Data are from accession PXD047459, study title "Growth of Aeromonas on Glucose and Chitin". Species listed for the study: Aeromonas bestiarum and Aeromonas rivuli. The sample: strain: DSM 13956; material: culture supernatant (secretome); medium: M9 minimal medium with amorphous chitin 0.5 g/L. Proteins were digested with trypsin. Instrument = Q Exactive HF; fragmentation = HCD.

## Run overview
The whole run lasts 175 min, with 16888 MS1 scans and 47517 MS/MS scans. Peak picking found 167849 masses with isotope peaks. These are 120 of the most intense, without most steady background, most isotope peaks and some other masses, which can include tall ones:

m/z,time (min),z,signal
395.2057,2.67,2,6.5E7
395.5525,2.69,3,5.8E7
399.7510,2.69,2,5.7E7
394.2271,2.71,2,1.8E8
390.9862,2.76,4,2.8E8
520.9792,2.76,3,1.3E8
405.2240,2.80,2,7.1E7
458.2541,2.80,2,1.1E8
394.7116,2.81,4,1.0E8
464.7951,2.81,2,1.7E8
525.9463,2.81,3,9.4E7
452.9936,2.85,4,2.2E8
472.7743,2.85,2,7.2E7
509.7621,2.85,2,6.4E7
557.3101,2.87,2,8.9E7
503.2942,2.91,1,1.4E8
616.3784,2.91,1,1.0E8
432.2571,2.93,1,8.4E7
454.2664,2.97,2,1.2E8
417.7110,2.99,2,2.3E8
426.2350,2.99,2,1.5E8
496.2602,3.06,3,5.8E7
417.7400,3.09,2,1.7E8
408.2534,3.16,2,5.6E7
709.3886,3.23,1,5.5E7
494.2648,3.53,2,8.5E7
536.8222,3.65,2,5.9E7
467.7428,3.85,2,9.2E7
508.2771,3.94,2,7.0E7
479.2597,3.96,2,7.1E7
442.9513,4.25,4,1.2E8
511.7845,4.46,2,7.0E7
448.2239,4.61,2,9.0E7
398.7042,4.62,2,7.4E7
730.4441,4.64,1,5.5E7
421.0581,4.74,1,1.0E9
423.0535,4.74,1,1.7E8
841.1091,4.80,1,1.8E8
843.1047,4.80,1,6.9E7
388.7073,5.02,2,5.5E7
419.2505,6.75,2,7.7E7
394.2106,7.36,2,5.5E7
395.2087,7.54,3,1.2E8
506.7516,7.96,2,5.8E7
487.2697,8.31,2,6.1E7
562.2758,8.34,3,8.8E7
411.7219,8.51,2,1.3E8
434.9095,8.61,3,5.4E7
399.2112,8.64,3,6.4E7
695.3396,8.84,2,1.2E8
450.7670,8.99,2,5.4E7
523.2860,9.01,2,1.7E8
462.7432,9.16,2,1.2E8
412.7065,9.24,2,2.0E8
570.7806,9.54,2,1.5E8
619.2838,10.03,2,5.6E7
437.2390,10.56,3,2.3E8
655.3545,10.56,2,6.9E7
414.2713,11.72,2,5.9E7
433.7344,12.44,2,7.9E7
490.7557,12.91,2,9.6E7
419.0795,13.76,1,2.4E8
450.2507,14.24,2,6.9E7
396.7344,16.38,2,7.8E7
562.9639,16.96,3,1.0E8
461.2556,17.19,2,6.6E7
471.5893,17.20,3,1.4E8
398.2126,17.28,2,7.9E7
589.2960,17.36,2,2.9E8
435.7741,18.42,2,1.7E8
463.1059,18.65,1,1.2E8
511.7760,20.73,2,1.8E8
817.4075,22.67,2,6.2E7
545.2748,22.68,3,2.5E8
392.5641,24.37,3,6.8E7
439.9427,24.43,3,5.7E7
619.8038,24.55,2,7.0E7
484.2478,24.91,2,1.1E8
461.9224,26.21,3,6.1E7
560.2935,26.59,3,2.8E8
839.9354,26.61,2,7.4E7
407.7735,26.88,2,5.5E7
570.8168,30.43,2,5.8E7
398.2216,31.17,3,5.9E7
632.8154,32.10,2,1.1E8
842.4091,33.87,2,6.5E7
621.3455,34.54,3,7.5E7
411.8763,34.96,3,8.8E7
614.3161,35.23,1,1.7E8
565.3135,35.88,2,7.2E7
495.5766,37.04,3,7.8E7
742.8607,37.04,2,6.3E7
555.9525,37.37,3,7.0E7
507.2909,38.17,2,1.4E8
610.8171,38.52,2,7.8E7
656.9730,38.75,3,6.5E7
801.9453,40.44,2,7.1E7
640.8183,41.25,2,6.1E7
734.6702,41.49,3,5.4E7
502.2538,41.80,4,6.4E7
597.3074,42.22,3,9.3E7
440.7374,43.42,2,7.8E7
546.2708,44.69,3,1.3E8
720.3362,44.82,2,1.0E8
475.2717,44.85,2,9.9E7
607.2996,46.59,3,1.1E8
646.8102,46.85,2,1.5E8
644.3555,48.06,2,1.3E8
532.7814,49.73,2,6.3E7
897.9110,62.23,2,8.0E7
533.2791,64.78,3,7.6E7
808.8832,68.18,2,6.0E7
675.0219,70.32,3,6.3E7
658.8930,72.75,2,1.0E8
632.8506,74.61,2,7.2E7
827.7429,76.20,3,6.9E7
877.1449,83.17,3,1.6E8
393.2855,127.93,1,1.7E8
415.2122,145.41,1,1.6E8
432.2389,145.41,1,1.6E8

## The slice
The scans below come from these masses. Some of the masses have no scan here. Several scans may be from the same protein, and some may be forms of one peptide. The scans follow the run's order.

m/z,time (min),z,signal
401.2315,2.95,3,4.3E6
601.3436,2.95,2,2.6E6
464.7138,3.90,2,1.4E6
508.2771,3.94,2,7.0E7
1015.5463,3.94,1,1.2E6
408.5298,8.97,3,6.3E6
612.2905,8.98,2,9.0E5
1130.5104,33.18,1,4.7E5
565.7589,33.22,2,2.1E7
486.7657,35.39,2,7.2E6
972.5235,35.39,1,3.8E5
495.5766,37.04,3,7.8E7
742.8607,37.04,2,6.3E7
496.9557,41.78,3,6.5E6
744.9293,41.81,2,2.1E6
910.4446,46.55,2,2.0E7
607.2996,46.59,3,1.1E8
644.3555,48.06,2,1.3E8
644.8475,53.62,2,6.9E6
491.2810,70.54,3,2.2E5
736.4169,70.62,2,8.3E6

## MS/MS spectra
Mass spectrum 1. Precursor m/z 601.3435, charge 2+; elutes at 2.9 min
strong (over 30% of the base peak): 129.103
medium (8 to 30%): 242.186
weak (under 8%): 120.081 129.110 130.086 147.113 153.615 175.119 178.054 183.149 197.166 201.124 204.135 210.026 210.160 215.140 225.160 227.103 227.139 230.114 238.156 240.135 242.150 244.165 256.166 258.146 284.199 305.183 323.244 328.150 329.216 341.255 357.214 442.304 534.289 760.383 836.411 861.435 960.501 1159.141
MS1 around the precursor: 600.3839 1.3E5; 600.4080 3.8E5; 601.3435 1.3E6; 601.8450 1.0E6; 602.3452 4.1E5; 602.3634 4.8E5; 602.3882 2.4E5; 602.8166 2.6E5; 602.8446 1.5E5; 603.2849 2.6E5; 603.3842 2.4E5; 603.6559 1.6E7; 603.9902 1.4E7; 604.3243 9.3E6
Fragment ions: y1 at 147.11, y2 at 204.14, y3 at 305.18, y5 at 534.29, y7 at 760.38, y8 at 861.44, y9 at 960.50, b2 at 242.19, b3 at 341.26, b4 at 442.30, y1-H2O at 129.10, y1-NH3 at 130.09, b2-NH3 at 225.16, b3-H2O at 323.24, internal TPE at 328.15, internal KVT at 329.22
Best candidate: LKVTPETQTGK
Probability correct: 99%

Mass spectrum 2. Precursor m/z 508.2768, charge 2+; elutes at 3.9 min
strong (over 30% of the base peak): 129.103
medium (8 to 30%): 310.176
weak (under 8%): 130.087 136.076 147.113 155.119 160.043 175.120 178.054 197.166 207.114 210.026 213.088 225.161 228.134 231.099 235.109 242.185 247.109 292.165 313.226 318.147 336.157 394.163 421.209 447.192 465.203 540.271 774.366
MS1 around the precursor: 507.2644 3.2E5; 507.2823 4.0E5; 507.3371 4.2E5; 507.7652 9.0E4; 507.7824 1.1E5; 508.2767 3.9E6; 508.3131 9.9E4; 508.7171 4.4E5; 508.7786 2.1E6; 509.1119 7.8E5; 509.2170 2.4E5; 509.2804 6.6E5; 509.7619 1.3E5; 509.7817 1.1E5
Fragment ions: y1 at 147.11, y2 at 310.18, y4 at 540.27, y6 at 774.37, b2 at 242.19, b3 at 313.23, y1-H2O at 129.10, y1-NH3 at 130.09, y2-H2O at 292.17, y3-H2O at 421.21, b2-NH3 at 225.16, internal AYT-H2O at 318.15, internal AYT at 336.16, internal YTE at 394.16, imm. Y at 136.08
Best candidate: LKAYTEYK
Probability correct: 99%

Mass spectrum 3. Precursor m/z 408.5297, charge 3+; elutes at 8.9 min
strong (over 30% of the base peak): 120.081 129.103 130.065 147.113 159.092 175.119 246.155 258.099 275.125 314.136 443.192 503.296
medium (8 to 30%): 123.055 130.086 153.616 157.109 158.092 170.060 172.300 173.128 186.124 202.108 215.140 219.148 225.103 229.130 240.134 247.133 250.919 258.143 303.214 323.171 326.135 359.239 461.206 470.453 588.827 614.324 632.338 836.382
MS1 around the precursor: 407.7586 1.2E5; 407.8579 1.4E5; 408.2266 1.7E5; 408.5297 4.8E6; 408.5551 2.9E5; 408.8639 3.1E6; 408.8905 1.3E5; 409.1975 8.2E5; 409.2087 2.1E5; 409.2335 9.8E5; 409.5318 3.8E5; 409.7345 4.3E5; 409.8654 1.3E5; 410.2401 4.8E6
Fragment ions: y1 at 175.12, y2 at 246.16, y3 at 359.24, y5 at 503.30, y6 at 632.34, b2 at 275.13, b3 at 461.21, y1-H2O at 157.11, y1-NH3 at 158.09, y2-NH3 at 229.13, y6-H2O at 614.32, b3-H2O at 443.19, a2 at 247.13, internal GSL-H2O at 240.13, internal GSL at 258.14, imm. W at 159.09
Best candidate: HHWMEGSLAR
Probability correct: 98%

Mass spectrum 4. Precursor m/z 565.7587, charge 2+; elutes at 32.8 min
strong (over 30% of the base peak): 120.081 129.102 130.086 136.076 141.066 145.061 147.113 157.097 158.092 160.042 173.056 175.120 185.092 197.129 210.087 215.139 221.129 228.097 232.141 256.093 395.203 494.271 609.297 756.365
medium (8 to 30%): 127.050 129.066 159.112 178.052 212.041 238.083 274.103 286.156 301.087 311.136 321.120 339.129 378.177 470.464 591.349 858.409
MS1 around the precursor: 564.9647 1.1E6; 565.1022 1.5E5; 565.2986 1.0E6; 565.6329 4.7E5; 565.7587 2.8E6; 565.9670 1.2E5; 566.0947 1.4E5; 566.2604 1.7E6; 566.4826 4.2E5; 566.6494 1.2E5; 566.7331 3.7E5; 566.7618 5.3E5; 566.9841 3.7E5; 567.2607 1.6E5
Fragment ions: y1 at 175.12, y2 at 232.14, y3 at 395.20, y4 at 494.27, y5 at 609.30, y6 at 756.37, b2 at 173.06, b3 at 274.10, y1-NH3 at 158.09, y3-NH3 at 378.18, b3-H2O at 256.09, a2 at 145.06, imm. F at 120.08, imm. Y at 136.08
Best candidate: DGTTFDVYGR
Probability correct: 99%

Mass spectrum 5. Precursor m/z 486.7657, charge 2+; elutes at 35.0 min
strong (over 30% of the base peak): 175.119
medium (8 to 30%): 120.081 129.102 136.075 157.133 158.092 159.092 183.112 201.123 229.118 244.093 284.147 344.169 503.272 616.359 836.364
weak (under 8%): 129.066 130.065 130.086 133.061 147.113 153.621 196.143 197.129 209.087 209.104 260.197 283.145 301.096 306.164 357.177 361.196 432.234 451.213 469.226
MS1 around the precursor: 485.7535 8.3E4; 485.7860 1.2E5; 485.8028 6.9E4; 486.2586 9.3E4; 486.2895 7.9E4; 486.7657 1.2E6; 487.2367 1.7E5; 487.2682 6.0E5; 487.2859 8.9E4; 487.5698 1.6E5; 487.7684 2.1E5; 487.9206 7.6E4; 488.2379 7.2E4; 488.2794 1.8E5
Fragment ions: y1 at 175.12, y2 at 361.20, y3 at 432.23, y4 at 503.27, y5 at 616.36, b2 at 229.12, b3 at 357.18, y1-NH3 at 158.09, y2-NH3 at 344.17, a2 at 201.12, internal DQ at 244.09, imm. W at 159.09
Best candidate: LDQLAAWR
Probability correct: 99%

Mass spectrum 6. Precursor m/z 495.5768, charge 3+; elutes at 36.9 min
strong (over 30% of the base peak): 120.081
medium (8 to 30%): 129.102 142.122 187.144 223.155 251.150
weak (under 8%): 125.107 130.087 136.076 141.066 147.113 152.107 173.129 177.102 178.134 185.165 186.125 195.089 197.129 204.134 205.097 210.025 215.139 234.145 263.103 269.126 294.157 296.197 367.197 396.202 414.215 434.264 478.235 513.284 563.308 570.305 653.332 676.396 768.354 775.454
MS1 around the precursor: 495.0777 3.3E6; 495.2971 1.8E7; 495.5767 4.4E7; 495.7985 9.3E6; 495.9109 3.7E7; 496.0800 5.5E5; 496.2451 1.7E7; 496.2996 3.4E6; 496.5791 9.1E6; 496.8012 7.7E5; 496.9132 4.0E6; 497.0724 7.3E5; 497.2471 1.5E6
Fragment ions: y1 at 147.11, y2 at 204.13, y3 at 367.20, y6 at 653.33, y7 at 768.35, b2 at 251.15, b3 at 414.22, b4 at 513.28, b5 at 570.31, y1-H2O at 129.10, y1-NH3 at 130.09, y2-H2O at 186.13, y4-NH3 at 478.24, b3-H2O at 396.20, a2 at 223.16, internal GF-CO at 177.10, internal GF at 205.10, internal FD at 263.10, imm. F at 120.08, imm. Y at 136.08
Best candidate: HIYVGFDGTQYGK
Probability correct: 99%

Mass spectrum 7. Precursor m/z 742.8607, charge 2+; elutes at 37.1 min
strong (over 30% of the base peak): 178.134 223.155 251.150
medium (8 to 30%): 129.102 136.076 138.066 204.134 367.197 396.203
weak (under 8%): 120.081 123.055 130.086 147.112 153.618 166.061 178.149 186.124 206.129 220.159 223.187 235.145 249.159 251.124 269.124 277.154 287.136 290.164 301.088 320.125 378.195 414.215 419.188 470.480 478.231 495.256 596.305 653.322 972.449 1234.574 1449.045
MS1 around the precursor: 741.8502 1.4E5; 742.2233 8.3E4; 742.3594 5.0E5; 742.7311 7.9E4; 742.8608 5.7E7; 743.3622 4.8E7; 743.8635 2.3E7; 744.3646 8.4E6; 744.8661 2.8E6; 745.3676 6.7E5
The same neutral mass as scan 6, in a different charge state and at about the same time. Shared peaks include that scan's b2, b3, y1, y2, y3 and y6.
Fragment ions: y1 at 147.11, y2 at 204.13, y3 at 367.20, y4 at 495.26, y5 at 596.31, y6 at 653.32, y9 at 972.45, y11 at 1234.57, b2 at 251.15, b3 at 414.22, y1-H2O at 129.10, y1-NH3 at 130.09, y2-H2O at 186.12, y4-NH3 at 478.23, b3-H2O at 396.20, a2 at 223.16, internal IY-CO at 249.16, internal GTQ-H2O at 269.12, internal IY at 277.15, internal GTQ at 287.14, internal GFD at 320.13, imm. F at 120.08, imm. Y at 136.08
Best candidate: HIYVGFDGTQYGK
Probability correct: 99%

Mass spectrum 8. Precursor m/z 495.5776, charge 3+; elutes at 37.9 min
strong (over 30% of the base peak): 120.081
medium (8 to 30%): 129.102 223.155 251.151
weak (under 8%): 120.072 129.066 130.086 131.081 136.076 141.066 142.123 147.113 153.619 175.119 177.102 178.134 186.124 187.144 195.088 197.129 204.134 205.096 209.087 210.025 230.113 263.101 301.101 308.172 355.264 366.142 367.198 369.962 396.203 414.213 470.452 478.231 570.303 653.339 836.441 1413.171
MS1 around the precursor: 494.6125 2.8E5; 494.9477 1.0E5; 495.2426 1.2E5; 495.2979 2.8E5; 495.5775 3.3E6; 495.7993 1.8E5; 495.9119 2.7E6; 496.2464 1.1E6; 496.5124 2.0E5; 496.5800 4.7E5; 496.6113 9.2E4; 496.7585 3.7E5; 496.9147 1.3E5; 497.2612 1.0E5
Same precursor as scan 6. Shared peaks include that scan's b2, b3, b5, y1, y2 and y3.
Fragment ions: y1 at 147.11, y2 at 204.13, y3 at 367.20, b2 at 251.15, b3 at 414.21, b5 at 570.30, y1-H2O at 129.10, y1-NH3 at 130.09, y2-H2O at 186.12, y4-NH3 at 478.23, b3-H2O at 396.20, a2 at 223.16, internal GF-CO at 177.10, internal GF at 205.10, internal TQ at 230.11, internal FD at 263.10, imm. F at 120.08, imm. Y at 136.08
Best candidate: HIYVGFDGTQYGK
Probability correct: 99%

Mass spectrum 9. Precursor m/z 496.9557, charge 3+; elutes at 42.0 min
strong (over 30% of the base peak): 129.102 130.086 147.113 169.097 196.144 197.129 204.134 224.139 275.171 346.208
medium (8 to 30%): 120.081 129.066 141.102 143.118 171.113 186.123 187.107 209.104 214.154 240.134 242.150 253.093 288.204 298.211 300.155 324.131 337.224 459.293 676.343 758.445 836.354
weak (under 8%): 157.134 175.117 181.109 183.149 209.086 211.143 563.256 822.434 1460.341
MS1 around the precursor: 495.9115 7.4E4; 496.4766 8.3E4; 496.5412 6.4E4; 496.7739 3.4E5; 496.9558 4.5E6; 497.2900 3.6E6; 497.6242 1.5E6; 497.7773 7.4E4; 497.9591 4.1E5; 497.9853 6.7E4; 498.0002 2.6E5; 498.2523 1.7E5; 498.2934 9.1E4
Fragment ions: y1 at 147.11, y2 at 204.13, y3 at 275.17, y4 at 346.21, y5 at 459.29, y8 at 758.45, b2 at 242.15, y1-H2O at 129.10, y1-NH3 at 130.09, y2-H2O at 186.12, y2-NH3 at 187.11, b2-H2O at 224.14, b3-H2O at 337.22, a2 at 214.15, internal PAA at 240.13, internal ALI at 298.21, internal DAL at 300.16, internal AHD at 324.13, internal PAAHDA at 563.26
Best candidate: QLLPAAHDALIAAGK
Probability correct: 99%

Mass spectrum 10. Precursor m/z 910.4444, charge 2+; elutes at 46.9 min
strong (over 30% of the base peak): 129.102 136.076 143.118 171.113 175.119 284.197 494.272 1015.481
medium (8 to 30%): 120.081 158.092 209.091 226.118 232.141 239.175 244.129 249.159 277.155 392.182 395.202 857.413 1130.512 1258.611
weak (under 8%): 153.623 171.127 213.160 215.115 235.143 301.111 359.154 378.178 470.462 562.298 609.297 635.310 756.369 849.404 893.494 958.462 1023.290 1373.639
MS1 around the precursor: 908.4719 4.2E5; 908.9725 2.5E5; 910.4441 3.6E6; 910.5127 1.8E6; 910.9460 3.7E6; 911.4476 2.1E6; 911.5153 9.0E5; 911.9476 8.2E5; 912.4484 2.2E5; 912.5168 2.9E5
Relative to scan 4, the neutral mass is about 689.37 Da heavier. Recurring here: scan 4's y1, y2, y3, y4, y5 and y6.
Fragment ions: y1 at 175.12, y2 at 232.14, y3 at 395.20, y4 at 494.27, y5 at 609.30, y6 at 756.37, y7 at 857.41, y8 at 958.46, y9 at 1015.48, y10 at 1130.51, y11 at 1258.61, y12 at 1373.64, b2 at 171.11, b3 at 284.20, y1-NH3 at 158.09, y2-NH3 at 215.12, y3-NH3 at 378.18, a2 at 143.12, internal VI at 213.16, internal DK at 244.13, internal IY-CO at 249.16, internal IY at 277.16, internal DKD at 359.15, internal IYD at 392.18, imm. F at 120.08, imm. Y at 136.08
Best candidate: AVIYDKDGTTFDVYGR
Probability correct: 99%

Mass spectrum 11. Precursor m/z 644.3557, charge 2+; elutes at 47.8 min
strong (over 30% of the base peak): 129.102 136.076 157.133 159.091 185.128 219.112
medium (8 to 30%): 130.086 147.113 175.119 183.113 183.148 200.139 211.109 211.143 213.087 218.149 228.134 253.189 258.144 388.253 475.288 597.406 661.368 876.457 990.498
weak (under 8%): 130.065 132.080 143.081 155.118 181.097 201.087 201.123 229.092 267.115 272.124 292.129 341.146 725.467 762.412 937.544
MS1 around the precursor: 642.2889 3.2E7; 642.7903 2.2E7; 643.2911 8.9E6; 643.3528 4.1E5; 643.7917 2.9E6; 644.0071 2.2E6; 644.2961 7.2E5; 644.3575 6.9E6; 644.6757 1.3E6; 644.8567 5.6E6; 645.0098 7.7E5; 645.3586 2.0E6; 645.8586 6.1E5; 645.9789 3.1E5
Fragment ions: y1 at 147.11, y2 at 218.15, y4 at 388.25, y5 at 475.29, y6 at 661.37, y7 at 762.41, y8 at 876.46, y9 at 990.50, b2 at 185.13, y1-H2O at 129.10, y1-NH3 at 130.09, y2-H2O at 200.14, y2-NH3 at 201.12, a2 at 157.13, internal LN at 228.13, internal NN at 229.09, internal SGI at 258.14, imm. W at 159.09
Best candidate: IALNNTWSGIAK
Probability correct: 99%

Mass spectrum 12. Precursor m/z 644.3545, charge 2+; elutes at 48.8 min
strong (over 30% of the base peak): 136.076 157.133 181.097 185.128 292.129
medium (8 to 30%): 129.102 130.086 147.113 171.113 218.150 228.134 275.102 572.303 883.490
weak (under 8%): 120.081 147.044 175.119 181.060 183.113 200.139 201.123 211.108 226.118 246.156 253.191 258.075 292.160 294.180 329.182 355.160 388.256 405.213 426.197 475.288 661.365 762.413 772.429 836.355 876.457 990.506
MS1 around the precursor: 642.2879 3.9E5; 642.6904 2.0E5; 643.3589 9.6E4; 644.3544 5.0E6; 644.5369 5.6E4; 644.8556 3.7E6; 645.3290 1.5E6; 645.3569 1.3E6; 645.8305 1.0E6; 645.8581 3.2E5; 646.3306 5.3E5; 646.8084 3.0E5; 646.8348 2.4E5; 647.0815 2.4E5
Same precursor as scan 11. The peaks in common include that scan's y1, y2, y4, y5, y6, y7, y8 and y9.
Fragment ions: y1 at 147.11, y2 at 218.15, y4 at 388.26, y5 at 475.29, y6 at 661.37, y7 at 762.41, y8 at 876.46, y9 at 990.51, b2 at 185.13, y1-H2O at 129.10, y1-NH3 at 130.09, y2-H2O at 200.14, y2-NH3 at 201.12, a2 at 157.13, internal SGIA at 329.18
Best candidate: IALNNTWSGIAK
Probability correct: 99%

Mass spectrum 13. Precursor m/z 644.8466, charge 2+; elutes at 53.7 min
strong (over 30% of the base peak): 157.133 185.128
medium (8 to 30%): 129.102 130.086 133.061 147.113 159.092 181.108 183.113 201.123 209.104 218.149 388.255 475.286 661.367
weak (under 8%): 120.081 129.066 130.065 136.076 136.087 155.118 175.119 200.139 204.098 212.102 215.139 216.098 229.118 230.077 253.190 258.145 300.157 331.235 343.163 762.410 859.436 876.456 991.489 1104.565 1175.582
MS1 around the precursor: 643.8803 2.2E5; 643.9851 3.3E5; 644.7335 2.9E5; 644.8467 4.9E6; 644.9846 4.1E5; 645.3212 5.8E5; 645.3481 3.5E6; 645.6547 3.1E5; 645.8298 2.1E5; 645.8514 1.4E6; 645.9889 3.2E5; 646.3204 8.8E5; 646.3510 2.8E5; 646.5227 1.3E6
Relative to scan 11, the neutral mass is about 0.98 Da heavier. Shared peaks include scan 11's b2, y1, y2, y4, y5, y6, y7 and y8. Moved by the same mass: scan 11's y9 to 991.49.
Fragment ions: y1 at 147.11, y2 at 218.15, y3 at 331.24, y4 at 388.26, y5 at 475.29, y6 at 661.37, y7 at 762.41, y8 at 876.46, y9 at 991.49, y10 at 1104.57, b2 at 185.13, y1-H2O at 129.10, y1-NH3 at 130.09, y2-H2O at 200.14, y2-NH3 at 201.12, y8-NH3 at 859.44, a2 at 157.13, internal NT at 216.10, internal LN(+0.98) at 229.12, internal N(+0.98)N at 230.08, internal SGI at 258.15, internal ALN(+0.98) at 300.16, internal LN(+0.98)N at 343.16, imm. W at 159.09
Best candidate: IALN(+0.98)NTWSGIAK
Probability correct: 98%

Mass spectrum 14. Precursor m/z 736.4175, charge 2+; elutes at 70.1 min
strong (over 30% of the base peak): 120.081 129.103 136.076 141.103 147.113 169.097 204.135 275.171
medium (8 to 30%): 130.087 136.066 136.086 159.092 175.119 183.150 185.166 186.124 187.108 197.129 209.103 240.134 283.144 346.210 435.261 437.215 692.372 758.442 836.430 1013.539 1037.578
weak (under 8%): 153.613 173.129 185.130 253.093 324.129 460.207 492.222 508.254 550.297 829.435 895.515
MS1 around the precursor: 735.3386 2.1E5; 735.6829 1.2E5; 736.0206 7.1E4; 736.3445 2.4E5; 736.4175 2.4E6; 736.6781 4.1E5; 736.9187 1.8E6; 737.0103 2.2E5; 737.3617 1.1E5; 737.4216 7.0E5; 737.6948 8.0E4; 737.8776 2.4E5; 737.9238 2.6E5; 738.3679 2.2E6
Relative to scan 9, the neutral mass is about 17.02 Da lighter. Recurring here: scan 9's y1, y2, y3, y4 and y8.
Fragment ions: y1 at 147.11, y2 at 204.14, y3 at 275.17, y4 at 346.21, y8 at 758.44, y11 at 1037.58, b4 at 435.26, b10 at 1013.54, y1-H2O at 129.10, y1-NH3 at 130.09, y2-H2O at 186.12, y2-NH3 at 187.11, a2 at 197.13, internal PAA at 240.13, internal AHD at 324.13, internal HDAL at 437.22, internal PAAHD at 492.22
Best candidate: (-17.03)-QLLPAAHDALIAAGK
Probability correct: 98%

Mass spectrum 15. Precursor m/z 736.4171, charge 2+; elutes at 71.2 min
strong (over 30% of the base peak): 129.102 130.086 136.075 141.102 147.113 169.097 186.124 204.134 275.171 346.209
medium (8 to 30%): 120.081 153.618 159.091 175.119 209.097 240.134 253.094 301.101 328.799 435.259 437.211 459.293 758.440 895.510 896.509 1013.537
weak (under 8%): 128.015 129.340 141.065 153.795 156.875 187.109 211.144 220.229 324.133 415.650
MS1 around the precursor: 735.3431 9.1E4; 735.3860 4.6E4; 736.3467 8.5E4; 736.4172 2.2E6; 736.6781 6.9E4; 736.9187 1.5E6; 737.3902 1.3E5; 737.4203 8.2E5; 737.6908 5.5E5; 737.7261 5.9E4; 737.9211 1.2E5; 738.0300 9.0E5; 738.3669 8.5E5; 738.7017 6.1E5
The same precursor as scan 14. Shared peaks include that scan's b4, b10, y1, y2, y3, y4 and y8.
Fragment ions: y1 at 147.11, y2 at 204.13, y3 at 275.17, y4 at 346.21, y5 at 459.29, y8 at 758.44, b4 at 435.26, b10 at 1013.54, y1-H2O at 129.10, y1-NH3 at 130.09, y2-H2O at 186.12, y2-NH3 at 187.11, internal PA-CO at 141.10, internal PA at 169.10, internal LP at 211.14, internal PAA at 240.13, internal HD at 253.09, internal HDAL at 437.21
Best candidate: (-17.03)-QLLPAAHDALIAAGK
Probability correct: 98%

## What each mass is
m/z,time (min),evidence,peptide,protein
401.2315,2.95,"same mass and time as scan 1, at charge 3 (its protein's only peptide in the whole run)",LKVTPETQTGK,dnaJ (rests on one peptide)
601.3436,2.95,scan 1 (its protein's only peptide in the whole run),LKVTPETQTGK,dnaJ (rests on one peptide)
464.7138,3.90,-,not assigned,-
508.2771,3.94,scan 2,LKAYTEYK,Outer membrane protein (A0A6S5BQB2)
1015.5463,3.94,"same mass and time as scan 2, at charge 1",LKAYTEYK,Outer membrane protein (A0A6S5BQB2)
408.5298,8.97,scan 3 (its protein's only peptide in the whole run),HHWMEGSLAR,Universal stress protein (A0AAP4N0M4) (rests on one peptide)
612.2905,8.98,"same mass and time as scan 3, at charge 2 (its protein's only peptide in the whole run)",HHWMEGSLAR,Universal stress protein (A0AAP4N0M4) (rests on one peptide)
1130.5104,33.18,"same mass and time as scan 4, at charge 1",DGTTFDVYGR,Outer membrane protein (A0A6S5BQB2)
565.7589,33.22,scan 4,DGTTFDVYGR,Outer membrane protein (A0A6S5BQB2)
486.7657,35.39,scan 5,LDQLAAWR,Carboxymuconolactone decarboxylase family protein (A0ABT7Q126)
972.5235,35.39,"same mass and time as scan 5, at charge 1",LDQLAAWR,Carboxymuconolactone decarboxylase family protein (A0ABT7Q126)
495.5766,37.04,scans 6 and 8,HIYVGFDGTQYGK,Outer membrane protein (A0A6S5BQB2)
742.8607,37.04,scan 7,HIYVGFDGTQYGK,Outer membrane protein (A0A6S5BQB2)
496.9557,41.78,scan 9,QLLPAAHDALIAAGK,Carboxymuconolactone decarboxylase family protein (A0ABT7Q126)
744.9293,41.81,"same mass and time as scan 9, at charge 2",QLLPAAHDALIAAGK,Carboxymuconolactone decarboxylase family protein (A0ABT7Q126)
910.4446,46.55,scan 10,AVIYDKDGTTFDVYGR,Outer membrane protein (A0A6S5BQB2)
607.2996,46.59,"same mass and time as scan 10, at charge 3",AVIYDKDGTTFDVYGR,Outer membrane protein (A0A6S5BQB2)
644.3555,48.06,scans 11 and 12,IALNNTWSGIAK,a variant or close relative of Outer membrane protein (A0A6S5BQB2)
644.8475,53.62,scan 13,IALN(+0.98)NTWSGIAK,a variant or close relative of Outer membrane protein (A0A6S5BQB2)
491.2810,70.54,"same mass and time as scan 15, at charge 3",(-17.03)-QLLPAAHDALIAAGK,Carboxymuconolactone decarboxylase family protein (A0ABT7Q126)
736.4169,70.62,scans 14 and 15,(-17.03)-QLLPAAHDALIAAGK,Carboxymuconolactone decarboxylase family protein (A0ABT7Q126)

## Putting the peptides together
- Scans 2, 4, 6, 7, 8, 10, 11, 12 and 13: 5 peptides of Outer membrane protein (WP3W19E03_15820, A0A6S5BQB2, Aeromonas veronii) or of its close relatives.
- Scans 5, 9, 14 and 15: 2 peptides of Carboxymuconolactone decarboxylase family protein (OB935_14435, A0ABT7Q126, Aeromonas bestiarum). These scans cover residues 12-26 and 72-79 of its 152 residues.